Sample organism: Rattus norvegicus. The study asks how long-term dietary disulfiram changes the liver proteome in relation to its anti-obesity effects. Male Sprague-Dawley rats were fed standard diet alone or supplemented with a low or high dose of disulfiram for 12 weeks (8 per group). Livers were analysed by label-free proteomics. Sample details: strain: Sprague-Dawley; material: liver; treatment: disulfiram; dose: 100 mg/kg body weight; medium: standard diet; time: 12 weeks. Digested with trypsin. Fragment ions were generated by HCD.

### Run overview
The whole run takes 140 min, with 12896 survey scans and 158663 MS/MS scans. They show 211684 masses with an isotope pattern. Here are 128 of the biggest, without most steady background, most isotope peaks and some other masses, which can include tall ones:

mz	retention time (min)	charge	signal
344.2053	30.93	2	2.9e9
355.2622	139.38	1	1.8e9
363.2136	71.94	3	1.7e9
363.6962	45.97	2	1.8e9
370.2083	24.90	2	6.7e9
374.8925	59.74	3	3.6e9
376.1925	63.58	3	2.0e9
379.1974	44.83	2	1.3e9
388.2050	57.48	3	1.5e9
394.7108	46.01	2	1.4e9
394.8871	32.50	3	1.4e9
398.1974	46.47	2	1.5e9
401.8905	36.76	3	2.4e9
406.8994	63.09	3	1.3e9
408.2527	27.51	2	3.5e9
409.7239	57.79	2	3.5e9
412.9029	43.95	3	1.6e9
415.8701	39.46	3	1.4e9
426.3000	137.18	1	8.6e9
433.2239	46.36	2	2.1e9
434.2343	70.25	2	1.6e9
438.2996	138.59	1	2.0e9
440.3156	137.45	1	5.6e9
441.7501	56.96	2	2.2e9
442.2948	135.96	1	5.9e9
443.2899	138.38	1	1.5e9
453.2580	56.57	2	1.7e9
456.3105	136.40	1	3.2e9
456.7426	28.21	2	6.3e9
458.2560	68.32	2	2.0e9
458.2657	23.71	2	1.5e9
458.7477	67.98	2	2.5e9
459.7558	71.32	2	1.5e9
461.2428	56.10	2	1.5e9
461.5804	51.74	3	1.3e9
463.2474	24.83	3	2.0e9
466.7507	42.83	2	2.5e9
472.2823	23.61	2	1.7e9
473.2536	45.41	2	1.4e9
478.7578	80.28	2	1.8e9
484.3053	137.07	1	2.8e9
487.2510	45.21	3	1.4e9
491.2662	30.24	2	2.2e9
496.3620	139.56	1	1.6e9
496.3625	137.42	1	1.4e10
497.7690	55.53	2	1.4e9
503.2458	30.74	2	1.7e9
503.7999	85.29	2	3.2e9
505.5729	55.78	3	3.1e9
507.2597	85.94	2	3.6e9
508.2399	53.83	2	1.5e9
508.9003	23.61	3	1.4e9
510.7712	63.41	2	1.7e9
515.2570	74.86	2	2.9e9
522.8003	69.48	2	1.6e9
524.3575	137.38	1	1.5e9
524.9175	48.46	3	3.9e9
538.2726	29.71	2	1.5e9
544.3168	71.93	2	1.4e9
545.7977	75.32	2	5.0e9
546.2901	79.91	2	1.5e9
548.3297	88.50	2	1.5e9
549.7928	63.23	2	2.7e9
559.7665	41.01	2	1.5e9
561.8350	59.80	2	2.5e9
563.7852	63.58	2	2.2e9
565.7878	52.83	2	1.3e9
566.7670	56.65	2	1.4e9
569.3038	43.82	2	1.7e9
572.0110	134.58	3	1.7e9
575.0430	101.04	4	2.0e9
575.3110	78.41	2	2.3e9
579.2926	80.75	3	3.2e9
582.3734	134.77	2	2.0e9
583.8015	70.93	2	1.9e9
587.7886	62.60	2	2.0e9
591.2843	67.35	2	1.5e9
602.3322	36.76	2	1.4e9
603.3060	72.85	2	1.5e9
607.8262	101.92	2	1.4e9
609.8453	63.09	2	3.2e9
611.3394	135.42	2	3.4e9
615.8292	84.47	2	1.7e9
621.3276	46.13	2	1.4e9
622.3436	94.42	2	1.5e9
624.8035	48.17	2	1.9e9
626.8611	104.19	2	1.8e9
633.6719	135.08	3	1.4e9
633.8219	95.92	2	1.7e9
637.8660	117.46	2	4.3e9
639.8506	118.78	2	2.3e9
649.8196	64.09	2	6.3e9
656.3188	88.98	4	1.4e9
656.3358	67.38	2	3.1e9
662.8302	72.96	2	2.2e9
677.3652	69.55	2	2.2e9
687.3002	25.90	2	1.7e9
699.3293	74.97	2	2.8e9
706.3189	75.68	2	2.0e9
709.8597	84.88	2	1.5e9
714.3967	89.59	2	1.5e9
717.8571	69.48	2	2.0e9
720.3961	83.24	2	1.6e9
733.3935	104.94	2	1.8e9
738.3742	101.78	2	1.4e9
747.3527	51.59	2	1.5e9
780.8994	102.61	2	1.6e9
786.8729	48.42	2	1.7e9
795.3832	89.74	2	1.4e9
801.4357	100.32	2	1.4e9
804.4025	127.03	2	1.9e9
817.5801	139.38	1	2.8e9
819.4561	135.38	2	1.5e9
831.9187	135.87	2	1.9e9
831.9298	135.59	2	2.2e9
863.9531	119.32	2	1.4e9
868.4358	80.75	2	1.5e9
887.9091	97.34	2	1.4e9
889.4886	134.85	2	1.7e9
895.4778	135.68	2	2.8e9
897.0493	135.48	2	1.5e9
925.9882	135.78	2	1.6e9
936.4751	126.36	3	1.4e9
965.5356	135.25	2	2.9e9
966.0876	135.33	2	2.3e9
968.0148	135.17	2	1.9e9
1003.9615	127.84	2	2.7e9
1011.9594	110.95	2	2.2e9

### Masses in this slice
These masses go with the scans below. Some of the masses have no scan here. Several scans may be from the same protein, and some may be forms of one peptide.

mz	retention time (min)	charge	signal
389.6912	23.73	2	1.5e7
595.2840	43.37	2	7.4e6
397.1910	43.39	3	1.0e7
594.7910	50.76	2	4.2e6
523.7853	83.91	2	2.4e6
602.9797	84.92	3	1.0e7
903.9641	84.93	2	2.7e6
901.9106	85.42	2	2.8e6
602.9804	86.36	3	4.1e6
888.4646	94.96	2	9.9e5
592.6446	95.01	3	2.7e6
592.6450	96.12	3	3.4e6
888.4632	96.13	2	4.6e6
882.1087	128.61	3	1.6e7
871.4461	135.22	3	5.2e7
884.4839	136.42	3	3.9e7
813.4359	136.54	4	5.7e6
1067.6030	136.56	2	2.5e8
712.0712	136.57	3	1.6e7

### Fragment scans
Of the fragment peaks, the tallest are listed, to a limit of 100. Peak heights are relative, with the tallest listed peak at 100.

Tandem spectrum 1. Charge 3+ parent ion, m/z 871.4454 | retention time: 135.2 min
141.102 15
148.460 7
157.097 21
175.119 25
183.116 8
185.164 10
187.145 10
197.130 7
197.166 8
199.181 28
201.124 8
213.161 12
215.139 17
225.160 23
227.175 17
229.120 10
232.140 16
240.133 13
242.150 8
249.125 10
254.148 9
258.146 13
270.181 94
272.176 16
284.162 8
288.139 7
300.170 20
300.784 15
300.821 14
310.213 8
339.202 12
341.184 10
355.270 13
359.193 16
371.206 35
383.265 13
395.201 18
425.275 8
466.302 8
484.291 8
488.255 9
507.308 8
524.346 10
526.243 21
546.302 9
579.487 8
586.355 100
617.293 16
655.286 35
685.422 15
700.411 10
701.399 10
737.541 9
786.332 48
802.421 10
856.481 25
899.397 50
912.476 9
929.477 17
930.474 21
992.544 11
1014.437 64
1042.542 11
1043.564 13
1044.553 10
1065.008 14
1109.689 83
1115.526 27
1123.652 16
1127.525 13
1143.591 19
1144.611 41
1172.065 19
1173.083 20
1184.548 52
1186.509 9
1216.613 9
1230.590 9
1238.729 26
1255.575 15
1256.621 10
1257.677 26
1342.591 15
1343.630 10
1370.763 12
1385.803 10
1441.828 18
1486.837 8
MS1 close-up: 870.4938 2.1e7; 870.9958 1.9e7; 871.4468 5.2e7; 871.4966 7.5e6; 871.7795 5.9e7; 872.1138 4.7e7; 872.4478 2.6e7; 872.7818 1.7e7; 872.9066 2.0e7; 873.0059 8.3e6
Peptide candidates:
1) GVILTSERPGIFSAGLDLMEMYGR (99%)
From: Enoyl-CoA delta isomerase 1, mitochondrial (Eci1, P23965)
Peak annotations:
- b2, 157.097
- y1, 175.119
- y2, 232.140
- internal AGL, 242.150
- b3, 270.181
- a4, 355.270
- b4, 383.265
- y3, 395.201
- b5-H2O, 466.302
- y4, 526.243
- y5, 655.286
- y6, 786.332
- b8, 856.481
- y7, 899.397
- b10-H2O, 992.544
- y8, 1014.437
- y19²⁺, 1065.008
- y20²⁺, 1115.526
- b11, 1123.652
- y9, 1127.525
- y21²⁺, 1172.065
- y10, 1184.548
- y11, 1255.575
- y12, 1342.591

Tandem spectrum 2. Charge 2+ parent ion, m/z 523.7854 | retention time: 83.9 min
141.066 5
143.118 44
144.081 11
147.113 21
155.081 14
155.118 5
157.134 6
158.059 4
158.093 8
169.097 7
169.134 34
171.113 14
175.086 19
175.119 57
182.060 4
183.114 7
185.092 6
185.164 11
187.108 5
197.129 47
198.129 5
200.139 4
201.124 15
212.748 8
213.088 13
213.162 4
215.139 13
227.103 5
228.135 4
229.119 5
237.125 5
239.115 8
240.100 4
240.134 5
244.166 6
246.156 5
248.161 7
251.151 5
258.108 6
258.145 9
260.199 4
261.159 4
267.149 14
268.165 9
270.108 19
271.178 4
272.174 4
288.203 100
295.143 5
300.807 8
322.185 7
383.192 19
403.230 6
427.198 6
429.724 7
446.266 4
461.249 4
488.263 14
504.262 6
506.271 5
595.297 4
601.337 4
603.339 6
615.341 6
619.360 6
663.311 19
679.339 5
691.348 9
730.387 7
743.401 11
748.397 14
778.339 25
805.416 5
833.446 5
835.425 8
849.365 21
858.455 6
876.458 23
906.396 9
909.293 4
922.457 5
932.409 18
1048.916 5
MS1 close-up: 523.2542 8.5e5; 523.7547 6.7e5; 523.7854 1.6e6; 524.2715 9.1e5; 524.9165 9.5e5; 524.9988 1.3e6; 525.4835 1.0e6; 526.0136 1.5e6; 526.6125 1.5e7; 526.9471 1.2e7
Peptide candidates:
1) AVQELW(diox)LR (90%)
From: Enoyl-CoA delta isomerase 1, mitochondrial (Eci1, P23965)
Peak annotations:
- a2, 143.118
- y1-NH3, 158.093
- b2, 171.113
- y1, 175.119
- a3, 271.178
- y2, 288.203
- y6-H2O²⁺, 429.724
- y7²⁺, 488.263
- y3, 506.271
- y4, 619.360
- y5-H2O, 730.387
- y5, 748.397
- y6, 876.458

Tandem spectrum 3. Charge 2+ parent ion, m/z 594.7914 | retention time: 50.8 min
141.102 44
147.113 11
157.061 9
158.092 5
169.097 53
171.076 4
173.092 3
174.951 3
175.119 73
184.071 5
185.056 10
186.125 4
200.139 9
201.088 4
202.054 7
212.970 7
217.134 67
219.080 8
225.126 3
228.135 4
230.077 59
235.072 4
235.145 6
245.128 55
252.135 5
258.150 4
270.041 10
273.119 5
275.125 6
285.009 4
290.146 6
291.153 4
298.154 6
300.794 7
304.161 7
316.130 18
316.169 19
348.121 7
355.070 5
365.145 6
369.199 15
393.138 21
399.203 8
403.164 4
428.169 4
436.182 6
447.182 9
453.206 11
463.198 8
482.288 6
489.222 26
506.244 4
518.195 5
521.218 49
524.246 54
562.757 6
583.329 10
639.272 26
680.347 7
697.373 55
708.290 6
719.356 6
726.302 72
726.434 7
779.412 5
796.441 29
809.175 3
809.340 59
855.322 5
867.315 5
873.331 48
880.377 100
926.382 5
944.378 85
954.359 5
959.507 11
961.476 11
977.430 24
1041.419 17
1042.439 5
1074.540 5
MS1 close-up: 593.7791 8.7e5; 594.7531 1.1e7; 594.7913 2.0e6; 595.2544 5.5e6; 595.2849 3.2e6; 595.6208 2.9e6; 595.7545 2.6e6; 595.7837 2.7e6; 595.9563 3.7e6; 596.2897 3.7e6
Peptide candidates:
1) DNYVNTIGHR (99%)
From: Enoyl-CoA delta isomerase 1, mitochondrial (Eci1, P23965)
Peak annotations:
- y1-NH3, 158.092
- y1, 175.119
- b2, 230.077
- a3, 365.145
- y3, 369.199
- b3, 393.138
- y4, 482.288
- y5, 583.329
- y6-NH3, 680.347
- y6, 697.373
- y7-NH3, 779.412
- y7, 796.441
- y8, 959.507
Probable second peptide in the scan: FPAM(ox)SDAYDR (2+), giving b2 245.128, y2 290.146, y3 453.206, b4 463.198, y4 524.246, y5 639.272, y6 726.302, y8 944.378

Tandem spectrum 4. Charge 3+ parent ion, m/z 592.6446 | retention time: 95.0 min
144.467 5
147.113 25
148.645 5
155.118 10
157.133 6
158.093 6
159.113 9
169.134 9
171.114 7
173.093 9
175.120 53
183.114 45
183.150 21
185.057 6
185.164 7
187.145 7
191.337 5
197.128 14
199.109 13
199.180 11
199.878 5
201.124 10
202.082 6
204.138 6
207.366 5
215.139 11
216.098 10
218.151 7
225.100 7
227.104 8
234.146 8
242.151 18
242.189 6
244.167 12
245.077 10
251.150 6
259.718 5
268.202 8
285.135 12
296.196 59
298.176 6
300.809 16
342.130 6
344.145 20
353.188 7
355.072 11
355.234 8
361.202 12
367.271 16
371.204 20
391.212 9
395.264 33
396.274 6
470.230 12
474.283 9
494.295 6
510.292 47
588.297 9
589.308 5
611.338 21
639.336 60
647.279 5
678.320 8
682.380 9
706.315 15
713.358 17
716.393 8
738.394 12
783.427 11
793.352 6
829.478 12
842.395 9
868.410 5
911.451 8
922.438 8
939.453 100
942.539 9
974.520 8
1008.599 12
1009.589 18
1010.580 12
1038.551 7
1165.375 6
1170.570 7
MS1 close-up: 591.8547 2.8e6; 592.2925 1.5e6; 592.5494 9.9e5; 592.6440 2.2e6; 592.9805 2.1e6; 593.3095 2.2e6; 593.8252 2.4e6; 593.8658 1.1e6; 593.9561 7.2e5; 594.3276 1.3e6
Peptide candidates:
1) (+26)-VGLVDEVVPEDQVHSK (90%)
From: Enoyl-CoA delta isomerase 1, mitochondrial (Eci1, P23965)
Peak annotations:
- y1, 147.113
- a2, 155.118
- internal VP-CO, 169.134
- internal GL, 171.114
- b2, 183.114
- internal VP, 197.128
- internal PE-CO, 199.109
- internal HS, 225.100
- internal PE, 227.104
- y2, 234.146
- internal DE, 245.077
- a3, 268.202
- b3, 296.196
- internal PED, 342.130
- internal VDE, 344.145
- a4, 367.271
- y3, 371.204
- b4, 395.264
- y8²⁺, 470.230
- b5, 510.292
- a6, 611.338
- b6, 639.336
- internal PEDQVH, 706.315
- y6, 713.358
- y7, 842.395
- y8-NH3, 922.438
- y8, 939.453

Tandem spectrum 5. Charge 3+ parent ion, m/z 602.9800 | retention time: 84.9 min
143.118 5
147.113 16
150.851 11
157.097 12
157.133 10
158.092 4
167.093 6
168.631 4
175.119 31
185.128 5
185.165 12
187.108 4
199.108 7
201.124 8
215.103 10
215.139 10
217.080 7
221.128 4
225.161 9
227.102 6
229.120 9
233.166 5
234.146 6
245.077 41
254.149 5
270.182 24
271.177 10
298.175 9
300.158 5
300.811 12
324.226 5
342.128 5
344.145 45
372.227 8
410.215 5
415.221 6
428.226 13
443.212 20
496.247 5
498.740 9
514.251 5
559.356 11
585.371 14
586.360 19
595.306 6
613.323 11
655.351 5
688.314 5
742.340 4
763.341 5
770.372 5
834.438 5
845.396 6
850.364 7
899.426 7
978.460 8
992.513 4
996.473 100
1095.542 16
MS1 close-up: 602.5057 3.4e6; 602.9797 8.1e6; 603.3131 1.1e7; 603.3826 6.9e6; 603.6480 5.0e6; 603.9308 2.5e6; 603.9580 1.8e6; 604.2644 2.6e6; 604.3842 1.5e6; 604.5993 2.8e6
Peptide candidates:
1) VGLVDEVVPEDQVH(cam)SK (90%)
From: Enoyl-CoA delta isomerase 1, mitochondrial (Eci1, P23965)
Peak annotations:
- y1, 147.113
- b2, 157.097
- y2, 234.146
- b3, 270.182
- internal PED, 342.128
- internal VDE, 344.145
- y3-H2O, 410.215
- y3, 428.226
- internal VDEV, 443.212
- y8²⁺, 498.740
- b6-H2O, 595.306
- b6, 613.323
- y5, 655.351
- internal PEDQVH(cam), 763.341
- y6, 770.372
- y7, 899.426
- y8-H2O, 978.460
- y8, 996.473
- y9, 1095.542

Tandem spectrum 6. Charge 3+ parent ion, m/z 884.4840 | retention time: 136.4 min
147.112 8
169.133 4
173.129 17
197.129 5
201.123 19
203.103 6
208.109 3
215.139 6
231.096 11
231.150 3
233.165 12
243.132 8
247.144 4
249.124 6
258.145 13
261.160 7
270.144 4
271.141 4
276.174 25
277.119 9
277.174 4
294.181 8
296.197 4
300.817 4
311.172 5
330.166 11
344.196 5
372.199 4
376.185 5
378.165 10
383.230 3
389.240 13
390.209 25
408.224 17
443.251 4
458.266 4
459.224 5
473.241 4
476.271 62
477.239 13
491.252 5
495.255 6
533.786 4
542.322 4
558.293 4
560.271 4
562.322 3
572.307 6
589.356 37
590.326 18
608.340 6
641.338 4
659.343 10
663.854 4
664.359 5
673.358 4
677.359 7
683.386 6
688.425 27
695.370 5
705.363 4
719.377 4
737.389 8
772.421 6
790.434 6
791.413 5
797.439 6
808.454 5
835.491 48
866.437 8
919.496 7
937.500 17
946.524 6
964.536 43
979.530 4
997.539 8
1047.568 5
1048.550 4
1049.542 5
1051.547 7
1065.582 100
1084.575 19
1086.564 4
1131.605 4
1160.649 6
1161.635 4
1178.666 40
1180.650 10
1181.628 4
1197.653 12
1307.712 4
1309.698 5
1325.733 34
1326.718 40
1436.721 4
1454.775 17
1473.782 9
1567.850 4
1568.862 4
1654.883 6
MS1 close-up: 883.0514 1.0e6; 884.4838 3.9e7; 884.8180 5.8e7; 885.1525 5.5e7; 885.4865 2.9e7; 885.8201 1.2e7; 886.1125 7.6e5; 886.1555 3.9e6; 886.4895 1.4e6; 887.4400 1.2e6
Peptide candidates:
1) FKNPPVNSLSLEFLTEFVISLEK (99%)
From: Enoyl-CoA delta isomerase 1, mitochondrial (Eci1, P23965)
Peak annotations:
- y1, 147.112
- internal PV-CO, 169.133
- internal SL-CO, 173.129
- internal PV, 197.129
- internal SL, 201.123
- internal TE-CO, 203.103
- internal LT, 215.139
- internal TE, 231.096
- internal FL-CO, 233.165
- internal LE, 243.132
- internal FV, 247.144
- internal EF-CO, 249.124
- y2-H2O, 258.145
- internal FL, 261.160
- b2, 276.174
- internal EF, 277.119
- internal PPV, 294.181
- internal PVN, 311.172
- internal SLE, 330.166
- b3-H2O, 372.199
- internal EFV, 376.185
- internal TEF, 378.165
- y3, 389.240
- b3, 390.209
- internal NPPV, 408.224
- internal LSLE, 443.251
- y4-H2O, 458.266
- y4, 476.271
- internal EFLT, 491.252
- internal PPVNS, 495.255
- b10-H2O²⁺, 533.786
- y5, 589.356
- b11-H2O²⁺, 590.326
- internal PPVNSL, 608.340
- b12²⁺, 663.854
- b12²⁺ M+1, 664.359
- b6, 683.386
- y6, 688.425
- y12-NH3²⁺, 719.377
- b13²⁺, 737.389
- b7, 797.439
- y7, 835.491
- y16-NH3²⁺, 919.496
- y8-H2O, 946.524
- y8, 964.536
- b9-H2O, 979.530
- b9, 997.539
- y9-H2O, 1047.568
- y9-NH3, 1048.550
- y9, 1065.582
- b10, 1084.575
- y20²⁺, 1131.605
- y10-H2O, 1160.649
- y10-NH3, 1161.635
- y10, 1178.666
- b11-NH3, 1180.650
- b11, 1197.653
- y11-H2O, 1307.712
- y11, 1325.733
- b12, 1326.718
- y12, 1454.775
- b13, 1473.782
- y13, 1567.850
- b14-H2O, 1568.862
- y14, 1654.883

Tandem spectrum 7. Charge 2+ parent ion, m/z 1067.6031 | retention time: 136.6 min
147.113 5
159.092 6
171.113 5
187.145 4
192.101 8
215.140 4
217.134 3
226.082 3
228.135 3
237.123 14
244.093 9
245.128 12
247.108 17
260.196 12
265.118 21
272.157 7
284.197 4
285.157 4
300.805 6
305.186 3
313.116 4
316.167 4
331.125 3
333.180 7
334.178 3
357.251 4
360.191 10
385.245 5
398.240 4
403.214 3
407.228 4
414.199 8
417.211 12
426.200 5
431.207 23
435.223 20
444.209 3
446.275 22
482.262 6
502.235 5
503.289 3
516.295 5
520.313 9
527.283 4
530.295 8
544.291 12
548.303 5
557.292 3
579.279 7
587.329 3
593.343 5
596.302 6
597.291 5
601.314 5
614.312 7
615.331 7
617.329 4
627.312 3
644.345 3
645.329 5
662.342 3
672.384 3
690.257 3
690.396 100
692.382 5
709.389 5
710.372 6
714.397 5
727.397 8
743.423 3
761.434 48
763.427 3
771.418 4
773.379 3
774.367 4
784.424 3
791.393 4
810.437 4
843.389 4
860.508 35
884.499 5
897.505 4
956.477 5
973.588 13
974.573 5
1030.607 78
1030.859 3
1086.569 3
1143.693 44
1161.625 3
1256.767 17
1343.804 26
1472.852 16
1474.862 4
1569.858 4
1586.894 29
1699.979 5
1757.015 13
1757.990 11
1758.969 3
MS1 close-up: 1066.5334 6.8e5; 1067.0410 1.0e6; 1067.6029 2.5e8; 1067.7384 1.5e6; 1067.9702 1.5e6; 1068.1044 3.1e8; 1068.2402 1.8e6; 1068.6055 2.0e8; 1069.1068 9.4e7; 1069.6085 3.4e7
Peptide candidates:
1) YTIGLNESLLGIVAPFWLK (99%)
From: Enoyl-CoA delta isomerase 1, mitochondrial (Eci1, P23965)
Peak annotations:
- y1, 147.113
- imm. W, 159.092
- internal IG, 171.113
- internal TI-CO, 187.145
- internal TI, 215.140
- internal PF-CO, 217.134
- internal NE-H2O, 226.082
- internal LN, 228.135
- a2, 237.123
- internal NE, 244.093
- internal PF, 245.128
- b2-H2O, 247.108
- y2, 260.196
- b2, 265.118
- internal IGL, 284.197
- internal GLN, 285.157
- internal NES-H2O, 313.116
- internal APF, 316.167
- internal NES, 331.125
- b3-H2O, 360.191
- internal TIGL, 385.245
- internal IGLN, 398.240
- a4, 407.228
- internal GLNE, 414.199
- b4-H2O, 417.211
- internal PFW, 431.207
- b4, 435.223
- internal LNES, 444.209
- y3, 446.275
- a5, 520.313
- b5-H2O, 530.295
- internal PFWL, 544.291
- b5, 548.303
- y4, 593.343
- b6-H2O, 644.345
- b6-NH3, 645.329
- y5, 690.396
- y6, 761.434
- b7-H2O, 773.379
- b7-NH3, 774.367
- b7, 791.393
- y7, 860.508
- y8, 973.588
- y9, 1030.607
- y10, 1143.693
- b11, 1161.625
- y11, 1256.767
- y12, 1343.804
- y13, 1472.852
- y14-NH3, 1569.858
- y14, 1586.894
- y15, 1699.979

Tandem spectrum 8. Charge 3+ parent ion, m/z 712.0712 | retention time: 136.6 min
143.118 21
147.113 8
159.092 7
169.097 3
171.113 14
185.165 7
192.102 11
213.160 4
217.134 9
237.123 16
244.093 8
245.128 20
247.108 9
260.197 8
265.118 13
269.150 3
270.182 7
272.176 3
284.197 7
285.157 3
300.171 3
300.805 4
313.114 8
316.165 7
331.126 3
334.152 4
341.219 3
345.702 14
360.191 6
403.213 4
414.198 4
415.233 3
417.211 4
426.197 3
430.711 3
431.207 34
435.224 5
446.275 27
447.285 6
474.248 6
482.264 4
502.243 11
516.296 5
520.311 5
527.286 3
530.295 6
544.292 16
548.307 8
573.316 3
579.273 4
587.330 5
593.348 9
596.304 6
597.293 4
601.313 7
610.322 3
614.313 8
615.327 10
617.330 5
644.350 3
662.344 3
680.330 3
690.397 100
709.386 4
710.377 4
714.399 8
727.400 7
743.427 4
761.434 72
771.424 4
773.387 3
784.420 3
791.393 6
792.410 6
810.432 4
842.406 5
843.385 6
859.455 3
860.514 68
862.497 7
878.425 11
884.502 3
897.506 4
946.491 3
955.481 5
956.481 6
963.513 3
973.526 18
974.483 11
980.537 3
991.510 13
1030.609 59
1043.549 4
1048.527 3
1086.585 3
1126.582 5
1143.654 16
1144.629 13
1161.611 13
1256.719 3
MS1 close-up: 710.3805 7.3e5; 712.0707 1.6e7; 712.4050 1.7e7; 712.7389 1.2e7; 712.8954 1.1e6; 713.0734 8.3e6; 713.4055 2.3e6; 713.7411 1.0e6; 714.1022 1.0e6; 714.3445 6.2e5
Same neutral mass as scan 7, in a different charge state and at about the same time. The peaks in common include that scan's b11, y1, y2, y3, y4, y5, y6 and y9.
Peptide candidates:
1) YTIGLNESLLGIVAPFWLK (99%)
From: Enoyl-CoA delta isomerase 1, mitochondrial (Eci1, P23965)
Peak annotations:
- internal IG-CO, 143.118
- y1, 147.113
- imm. W, 159.092
- internal AP, 169.097
- internal IG, 171.113
- internal IV-CO, 185.165
- internal IV, 213.160
- internal PF-CO, 217.134
- a2, 237.123
- internal NE, 244.093
- internal PF, 245.128
- b2-H2O, 247.108
- y2, 260.197
- b2, 265.118
- internal GIV, 270.182
- internal WL-CO, 272.176
- internal IGL, 284.197
- internal GLN, 285.157
- internal WL, 300.171
- internal NES-H2O, 313.114
- internal APF, 316.165
- internal NES, 331.126
- internal FW, 334.152
- internal GIVA, 341.219
- y5²⁺, 345.702
- b3-H2O, 360.191
- internal GLNE, 414.198
- internal VAPF, 415.233
- b4-H2O, 417.211
- internal PFW, 431.207
- b4, 435.224
- y3, 446.275
- internal APFW, 502.243
- a5, 520.311
- b5-H2O, 530.295
- internal PFWL, 544.292
- b5, 548.307
- y4, 593.348
- b6, 662.344
- y5, 690.397
- y6, 761.434
- b7-H2O, 773.387
- b7, 791.393
- b8, 878.425
- a9, 963.513
- b9-NH3, 974.483
- b9, 991.510
- y9, 1030.609
- b10-H2O, 1086.585
- b11, 1161.611

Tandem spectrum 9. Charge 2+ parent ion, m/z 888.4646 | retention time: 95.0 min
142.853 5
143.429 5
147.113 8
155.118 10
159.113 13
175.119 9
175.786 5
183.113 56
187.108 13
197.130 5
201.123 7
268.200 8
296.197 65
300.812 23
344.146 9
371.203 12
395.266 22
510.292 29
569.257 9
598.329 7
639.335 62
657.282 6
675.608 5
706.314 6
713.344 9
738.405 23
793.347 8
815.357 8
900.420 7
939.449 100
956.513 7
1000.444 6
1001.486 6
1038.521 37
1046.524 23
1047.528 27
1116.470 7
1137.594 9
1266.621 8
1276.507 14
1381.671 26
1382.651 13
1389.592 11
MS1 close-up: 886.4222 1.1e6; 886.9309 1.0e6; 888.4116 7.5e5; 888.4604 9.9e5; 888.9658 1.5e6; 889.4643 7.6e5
Same neutral mass as scan 4, in a different charge state and at about the same time. Shared peaks include scan 4's b2, b3, b4, b5, b6, y1, y3 and y8.
Peptide candidates:
1) (+26)-VGLVDEVVPEDQVHSK (90%)
From: Enoyl-CoA delta isomerase 1, mitochondrial (Eci1, P23965)
Peak annotations:
- y1, 147.113
- a2, 155.118
- b2, 183.113
- internal VP, 197.130
- a3, 268.200
- b3, 296.197
- internal VDE, 344.146
- y3, 371.203
- b4, 395.266
- b5, 510.292
- internal PEDQV, 569.257
- y5, 598.329
- b6, 639.335
- internal PEDQVH, 706.314
- b7, 738.405
- y8, 939.449
- y9, 1038.521
- y10, 1137.594
- y11, 1266.621
- y12, 1381.671

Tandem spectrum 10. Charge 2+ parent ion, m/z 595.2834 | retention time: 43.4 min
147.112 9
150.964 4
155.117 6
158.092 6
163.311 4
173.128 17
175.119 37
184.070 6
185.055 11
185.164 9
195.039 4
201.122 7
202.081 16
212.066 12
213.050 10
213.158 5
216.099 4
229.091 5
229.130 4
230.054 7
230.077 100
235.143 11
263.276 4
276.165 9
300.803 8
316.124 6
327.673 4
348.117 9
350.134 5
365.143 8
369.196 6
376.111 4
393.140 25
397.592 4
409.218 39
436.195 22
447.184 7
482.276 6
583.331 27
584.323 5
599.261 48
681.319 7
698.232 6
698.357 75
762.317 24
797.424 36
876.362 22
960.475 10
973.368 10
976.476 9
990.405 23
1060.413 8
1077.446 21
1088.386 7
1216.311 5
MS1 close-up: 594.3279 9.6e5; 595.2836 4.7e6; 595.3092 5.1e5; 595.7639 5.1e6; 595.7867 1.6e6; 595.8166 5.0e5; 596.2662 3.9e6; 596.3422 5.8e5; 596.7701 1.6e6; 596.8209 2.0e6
Compared with scan 3, the neutral mass is about 0.98 Da heavier. The peaks in common include scan 3's b2, b3, y1, y3, y4 and y5. Shifted by that mass: scan 3's y6 to 698.357, y7 to 797.424, y8 to 960.475.
Peptide candidates:
1) DNYVN(deam)TIGHR (99%)
From: Enoyl-CoA delta isomerase 1, mitochondrial (Eci1, P23965)
Peak annotations:
- y1-NH3, 158.092
- y1, 175.119
- a2, 202.081
- b2-H2O, 212.066
- b2-NH3, 213.050
- b2, 230.077
- a3, 365.143
- y3, 369.196
- b3-NH3, 376.111
- b3, 393.140
- internal TIGH, 409.218
- y4, 482.276
- y5, 583.331
- y6-NH3, 681.319
- y6, 698.357
- y7, 797.424
- y8, 960.475

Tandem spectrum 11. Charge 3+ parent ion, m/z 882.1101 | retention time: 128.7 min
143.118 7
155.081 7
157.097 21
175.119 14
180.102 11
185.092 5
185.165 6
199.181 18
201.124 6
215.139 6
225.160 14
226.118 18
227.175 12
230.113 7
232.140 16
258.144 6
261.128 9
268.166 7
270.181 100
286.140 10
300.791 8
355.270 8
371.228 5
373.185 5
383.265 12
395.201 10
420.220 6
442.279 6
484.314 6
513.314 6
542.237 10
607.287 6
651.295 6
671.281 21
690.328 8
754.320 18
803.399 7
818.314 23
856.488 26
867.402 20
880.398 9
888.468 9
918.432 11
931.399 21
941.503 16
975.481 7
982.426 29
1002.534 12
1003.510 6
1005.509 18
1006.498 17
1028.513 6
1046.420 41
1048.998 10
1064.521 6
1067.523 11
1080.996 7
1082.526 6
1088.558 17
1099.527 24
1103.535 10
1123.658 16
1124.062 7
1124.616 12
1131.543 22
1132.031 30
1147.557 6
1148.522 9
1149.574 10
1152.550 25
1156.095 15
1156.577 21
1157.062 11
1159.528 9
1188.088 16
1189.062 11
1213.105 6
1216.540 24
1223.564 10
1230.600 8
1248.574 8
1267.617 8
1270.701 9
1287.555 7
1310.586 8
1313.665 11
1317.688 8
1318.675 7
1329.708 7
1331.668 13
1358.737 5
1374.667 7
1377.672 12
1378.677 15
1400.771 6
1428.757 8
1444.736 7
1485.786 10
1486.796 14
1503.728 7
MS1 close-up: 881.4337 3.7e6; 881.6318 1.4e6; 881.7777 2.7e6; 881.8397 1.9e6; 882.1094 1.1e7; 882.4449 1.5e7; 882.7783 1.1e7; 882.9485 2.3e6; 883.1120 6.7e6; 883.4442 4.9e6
Compared with scan 1, this peptide measures about 31.99 Da heavier. The peaks in common include scan 1's b2, b3, b4, b8, b11, y1, y2 and y3. Moved by the same mass: scan 1's y6 to 818.314, y7 to 931.399, y8 to 1046.420, y9 to 1159.528, y10 to 1216.540.
Peptide candidates:
1) GVILTSERPGIFSAGLDLM(ox)EM(ox)YGR (99%)
From: Enoyl-CoA delta isomerase 1, mitochondrial (Eci1, P23965)
Peak annotations:
- b2, 157.097
- y1, 175.119
- y2, 232.140
- internal PGI, 268.166
- b3, 270.181
- internal GLD, 286.140
- a4, 355.270
- internal SER, 373.185
- b4, 383.265
- y3, 395.201
- b5, 484.314
- y4, 542.237
- y5-CH4SO, 607.287
- y5, 671.281
- y6-CH4SO, 754.320
- y6, 818.314
- b8, 856.488
- y7-CH4SO, 867.402
- y7, 931.399
- y8-CH4SO, 982.426
- y8, 1046.420
- y19²⁺, 1080.996
- y20-CH4SO²⁺, 1099.527
- b11, 1123.658
- y20²⁺, 1131.543
- y9, 1159.528
- y21²⁺, 1188.088
- y10, 1216.540
- y11-CH4SO, 1223.564
- b12, 1270.701
- y11, 1287.555
- b14, 1428.757
- b15, 1485.786
- b15 M+1, 1486.796

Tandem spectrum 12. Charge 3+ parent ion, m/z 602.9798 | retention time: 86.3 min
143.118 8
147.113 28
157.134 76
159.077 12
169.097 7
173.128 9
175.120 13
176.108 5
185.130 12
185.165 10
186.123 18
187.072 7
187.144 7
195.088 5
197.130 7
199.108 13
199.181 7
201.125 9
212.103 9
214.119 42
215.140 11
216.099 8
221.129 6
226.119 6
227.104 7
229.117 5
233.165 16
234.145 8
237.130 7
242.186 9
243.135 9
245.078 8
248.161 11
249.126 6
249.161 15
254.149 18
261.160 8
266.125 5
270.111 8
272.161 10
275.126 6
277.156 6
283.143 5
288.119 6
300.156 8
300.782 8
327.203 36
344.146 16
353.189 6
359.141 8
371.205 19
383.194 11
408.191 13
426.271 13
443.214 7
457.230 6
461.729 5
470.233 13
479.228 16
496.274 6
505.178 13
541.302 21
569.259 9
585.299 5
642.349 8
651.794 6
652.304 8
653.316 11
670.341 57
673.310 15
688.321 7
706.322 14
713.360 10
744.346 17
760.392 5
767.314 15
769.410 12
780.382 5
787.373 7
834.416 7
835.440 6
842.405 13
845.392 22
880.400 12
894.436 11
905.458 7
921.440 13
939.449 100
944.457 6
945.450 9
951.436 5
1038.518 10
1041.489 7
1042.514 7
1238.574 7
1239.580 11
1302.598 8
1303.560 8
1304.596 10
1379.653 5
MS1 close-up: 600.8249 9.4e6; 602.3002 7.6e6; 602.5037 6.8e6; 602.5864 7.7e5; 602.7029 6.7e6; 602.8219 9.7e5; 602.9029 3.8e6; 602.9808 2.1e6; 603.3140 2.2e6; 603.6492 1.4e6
Compared with scan 9, the neutral mass is about 31.00 Da heavier. The peaks in common include scan 9's y1, y3, y8 and y9. Shifted by that mass: that scan's b2 to 214.119, b3 to 327.203, b4 to 426.271, b5 to 541.302, b6 to 670.341.
Peptide candidates:
1) (cam)-VGLVDEVVPEDQVHSK (75%)
From: Enoyl-CoA delta isomerase 1, mitochondrial (Eci1, P23965), if the peptide is right
Peak annotations:
- y1, 147.113
- a2, 186.123
- b2, 214.119
- y2, 234.145
- b3, 327.203
- internal VDE, 344.146
- y3-H2O, 353.189
- y3, 371.205
- b4, 426.271
- internal VDEV, 443.214
- internal LVDE, 457.230
- y8²⁺, 470.233
- b5, 541.302
- internal PEDQV, 569.259
- a6, 642.349
- b6, 670.341
- y6, 713.360
- b7, 769.410
- y7, 842.405
- y8-H2O, 921.440
- y8, 939.449
- y9, 1038.518

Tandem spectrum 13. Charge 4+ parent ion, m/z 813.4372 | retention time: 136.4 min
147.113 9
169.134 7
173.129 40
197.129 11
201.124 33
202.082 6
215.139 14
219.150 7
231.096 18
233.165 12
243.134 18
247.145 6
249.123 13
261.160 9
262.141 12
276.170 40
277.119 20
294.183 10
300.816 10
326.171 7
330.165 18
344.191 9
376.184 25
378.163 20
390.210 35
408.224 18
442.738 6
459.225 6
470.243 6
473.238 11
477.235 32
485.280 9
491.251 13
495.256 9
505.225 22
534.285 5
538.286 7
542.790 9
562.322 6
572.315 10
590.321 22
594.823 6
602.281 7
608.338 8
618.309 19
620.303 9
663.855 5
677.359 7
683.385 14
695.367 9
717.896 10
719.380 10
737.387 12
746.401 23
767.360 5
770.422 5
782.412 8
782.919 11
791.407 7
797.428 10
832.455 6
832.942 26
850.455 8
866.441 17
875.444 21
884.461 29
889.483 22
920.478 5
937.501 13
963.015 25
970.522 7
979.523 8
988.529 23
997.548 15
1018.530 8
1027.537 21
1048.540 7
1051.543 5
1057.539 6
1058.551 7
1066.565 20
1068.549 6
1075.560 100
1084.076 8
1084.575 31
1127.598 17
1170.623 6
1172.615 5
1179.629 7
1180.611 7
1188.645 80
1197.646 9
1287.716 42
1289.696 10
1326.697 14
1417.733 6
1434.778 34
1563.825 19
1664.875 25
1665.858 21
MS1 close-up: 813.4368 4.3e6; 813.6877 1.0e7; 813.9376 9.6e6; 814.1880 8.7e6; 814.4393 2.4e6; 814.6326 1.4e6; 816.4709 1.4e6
Relative to scan 6, the neutral mass is about 599.29 Da heavier. Recurring here: that scan's b7, b9, b10, b11, b12, b12²⁺, b13²⁺ and y1. Moved by the same mass: that scan's y3 to 988.529 (y8 here), y4 to 1075.560 (y9 here), y5 to 1188.645 (y10 here), y6 to 1287.716 (y11 here), y7 to 1434.778 (y12 here).
Peptide candidates:
1) FKNPPVNSLSLEFLTEFVISLEKLENDK (99%)
From: Enoyl-CoA delta isomerase 1, mitochondrial (Eci1, P23965)
Peak annotations:
- y1, 147.113
- internal PV-CO, 169.134
- internal SL-CO, 173.129
- internal PV, 197.129
- internal SL, 201.124
- internal NS, 202.082
- internal LT, 215.139
- internal FV-CO, 219.150
- internal TE, 231.096
- internal FL-CO, 233.165
- internal LE, 243.134
- internal FV, 247.145
- internal EF-CO, 249.123
- internal FL, 261.160
- y2, 262.141
- b2, 276.170
- internal EF, 277.119
- internal PPV, 294.183
- internal SLE, 330.165
- y3, 376.184
- internal TEF, 378.163
- b3, 390.210
- internal NPPV, 408.224
- b8²⁺, 442.738
- b4-NH3, 470.243
- internal SLEF, 477.235
- internal EFLT, 491.251
- internal PPVNS, 495.256
- y4, 505.225
- b10-NH3²⁺, 534.285
- y9²⁺, 538.286
- b10²⁺, 542.790
- b11-H2O²⁺, 590.321
- y10²⁺, 594.823
- internal PPVNSL, 608.338
- y5, 618.309
- b12²⁺, 663.855
- b6, 683.385
- y12²⁺, 717.896
- b13²⁺, 737.387
- y6, 746.401
- y13²⁺, 782.412
- y13²⁺ M+1, 782.919
- b7, 797.428
- y14²⁺, 832.942
- b8-H2O, 866.441
- y7, 875.444
- b8, 884.461
- y15²⁺, 889.483
- y16²⁺, 963.015
- y8-H2O, 970.522
- b9-H2O, 979.523
- y8, 988.529
- b9, 997.548
- y17-H2O²⁺, 1018.530
- y17²⁺, 1027.537
- y9-H2O, 1057.539
- y9-NH3, 1058.551
- b10-H2O, 1066.565
- y9, 1075.560
- y18²⁺, 1084.076
- b10, 1084.575
- y19²⁺, 1127.598
- y10-H2O, 1170.623
- y10, 1188.645
- b11, 1197.646
- y11, 1287.716
- b12, 1326.697
- y12, 1434.778
- y13, 1563.825
- y14, 1664.875

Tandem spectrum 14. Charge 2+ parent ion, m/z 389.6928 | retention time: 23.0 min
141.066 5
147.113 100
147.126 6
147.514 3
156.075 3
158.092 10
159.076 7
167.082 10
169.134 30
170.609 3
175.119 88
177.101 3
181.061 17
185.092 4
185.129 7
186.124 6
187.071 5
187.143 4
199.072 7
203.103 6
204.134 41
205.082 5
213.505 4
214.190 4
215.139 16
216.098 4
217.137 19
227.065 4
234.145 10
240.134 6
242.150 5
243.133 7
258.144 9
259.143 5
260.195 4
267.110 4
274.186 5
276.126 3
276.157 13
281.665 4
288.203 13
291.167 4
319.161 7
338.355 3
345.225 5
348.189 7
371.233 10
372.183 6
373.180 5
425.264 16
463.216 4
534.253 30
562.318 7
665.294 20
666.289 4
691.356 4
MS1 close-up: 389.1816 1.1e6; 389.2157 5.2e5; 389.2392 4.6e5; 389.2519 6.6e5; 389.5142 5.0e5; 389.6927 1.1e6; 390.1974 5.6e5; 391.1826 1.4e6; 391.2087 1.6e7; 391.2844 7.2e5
Peptide candidates:
1) IMADNSK (99%)
From: Enoyl-CoA delta isomerase 1, mitochondrial (Eci1, P23965)
Peak annotations:
- y1, 147.113
- a2, 217.137
- y2, 234.145
- y3, 348.189
- y4, 463.216
- y5, 534.253
- y6, 665.294

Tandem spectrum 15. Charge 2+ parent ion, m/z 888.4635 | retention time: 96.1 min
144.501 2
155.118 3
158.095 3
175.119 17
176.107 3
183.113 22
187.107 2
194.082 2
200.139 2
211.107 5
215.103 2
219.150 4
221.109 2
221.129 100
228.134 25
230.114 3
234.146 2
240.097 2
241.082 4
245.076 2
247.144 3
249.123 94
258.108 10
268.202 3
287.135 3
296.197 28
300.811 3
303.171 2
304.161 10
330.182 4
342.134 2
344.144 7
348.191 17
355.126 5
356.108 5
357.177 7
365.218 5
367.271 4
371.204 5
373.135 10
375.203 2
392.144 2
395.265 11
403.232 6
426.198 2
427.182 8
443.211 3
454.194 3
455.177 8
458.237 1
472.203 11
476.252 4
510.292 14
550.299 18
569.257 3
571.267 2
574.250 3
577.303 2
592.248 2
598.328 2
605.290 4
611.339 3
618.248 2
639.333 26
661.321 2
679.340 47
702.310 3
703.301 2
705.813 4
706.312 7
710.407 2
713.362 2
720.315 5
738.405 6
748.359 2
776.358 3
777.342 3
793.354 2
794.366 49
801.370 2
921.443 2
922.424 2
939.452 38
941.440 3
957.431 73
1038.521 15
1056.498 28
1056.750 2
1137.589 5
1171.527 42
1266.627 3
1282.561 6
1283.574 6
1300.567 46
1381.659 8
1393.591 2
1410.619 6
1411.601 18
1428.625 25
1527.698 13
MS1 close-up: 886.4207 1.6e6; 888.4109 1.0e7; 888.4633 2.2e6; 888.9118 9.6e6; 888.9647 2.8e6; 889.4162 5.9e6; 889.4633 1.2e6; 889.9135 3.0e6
The same neutral mass as scan 4, in a different charge state. Recurring here: that scan's b3, b4, b5, b6, y2, y3, y6 and y8.
Peptide candidates:
1) (+26)-VGLVDEVVPEDQVHSK (90%)
From: Enoyl-CoA delta isomerase 1, mitochondrial (Eci1, P23965)
Peak annotations:
- a2, 155.118
- b2, 183.113
- y2, 234.146
- a3, 268.202
- b3, 296.197
- a4, 367.271
- y3, 371.204
- b4, 395.265
- b5, 510.292
- y5, 598.328
- a6, 611.339
- b6, 639.333
- a7, 710.407
- y6, 713.362
- b7, 738.405
- y8-H2O, 921.443
- y8-NH3, 922.424
- y8, 939.452
- y9, 1038.521
- y10, 1137.589
- y11, 1266.627
- y12, 1381.659

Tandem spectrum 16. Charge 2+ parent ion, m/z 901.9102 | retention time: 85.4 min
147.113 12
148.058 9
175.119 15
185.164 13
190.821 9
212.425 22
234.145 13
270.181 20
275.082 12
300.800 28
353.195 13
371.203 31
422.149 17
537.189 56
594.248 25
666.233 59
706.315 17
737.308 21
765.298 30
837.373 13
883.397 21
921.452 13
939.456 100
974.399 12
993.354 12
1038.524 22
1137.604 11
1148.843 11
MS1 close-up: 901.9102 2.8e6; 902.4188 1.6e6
Against scan 5, the neutral mass is about 4.11 Da lighter. Recurring here: scan 5's b3, y1 and y2.
Peptide candidates:
1) VGLVDEVVPEDQVHSK with an iron(III) ion in place of three protons (+52.911 Da) (unlocalised) (90%)
From: Enoyl-CoA delta isomerase 1, mitochondrial (Eci1, P23965)
Peak annotations:
- y1, 147.113
- y2, 234.145
- b3, 270.181
- y3-H2O, 353.195
- y3, 371.203
- b5, 537.189
- b6, 666.233
- internal PEDQVH, 706.315
- a7, 737.308
- b7, 765.298
- y8-H2O, 921.452
- y8, 939.456
- y9, 1038.524
- y10, 1137.604

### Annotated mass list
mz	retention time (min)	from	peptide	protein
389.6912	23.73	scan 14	IMADNSK	Eci1
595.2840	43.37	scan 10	DNYVN(deam)TIGHR	Eci1
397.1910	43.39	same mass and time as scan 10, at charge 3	DNYVN(deam)TIGHR	Eci1
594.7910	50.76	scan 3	DNYVNTIGHR	Eci1
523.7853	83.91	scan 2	AVQELW(diox)LR	Eci1
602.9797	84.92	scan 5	VGLVDEVVPEDQVH(cam)SK	Eci1
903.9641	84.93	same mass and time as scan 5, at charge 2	VGLVDEVVPEDQVH(cam)SK	Eci1
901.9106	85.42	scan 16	VGLVDEVVPEDQVHSK with an iron(III) ion in place of three protons (+52.911 Da) (unlocalised)	Eci1
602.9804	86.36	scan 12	(cam)-VGLVDEVVPEDQVHSK (uncertain)	Eci1, if the peptide is right
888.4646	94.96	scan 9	(+26)-VGLVDEVVPEDQVHSK	Eci1
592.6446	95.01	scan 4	(+26)-VGLVDEVVPEDQVHSK	Eci1
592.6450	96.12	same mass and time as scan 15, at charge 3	(+26)-VGLVDEVVPEDQVHSK	Eci1
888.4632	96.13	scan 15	(+26)-VGLVDEVVPEDQVHSK	Eci1
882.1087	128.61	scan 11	GVILTSERPGIFSAGLDLM(ox)EM(ox)YGR	Eci1
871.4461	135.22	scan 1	GVILTSERPGIFSAGLDLMEMYGR	Eci1
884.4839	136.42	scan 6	FKNPPVNSLSLEFLTEFVISLEK	Eci1
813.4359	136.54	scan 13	FKNPPVNSLSLEFLTEFVISLEKLENDK	Eci1
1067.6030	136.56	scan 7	YTIGLNESLLGIVAPFWLK	Eci1
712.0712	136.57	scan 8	YTIGLNESLLGIVAPFWLK	Eci1

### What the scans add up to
- Scans 1, 2, 3, 4, 5, 6, 7, 8, 9, 10, 11, 13, 14, 15 and 16: 8 peptides of Enoyl-CoA delta isomerase 1, mitochondrial (Eci1, P23965). These scans cover residues 49-76, 80-103, 114-121, 152-187 and 207-222 of its 289 residues. Scan 12 may belong here too.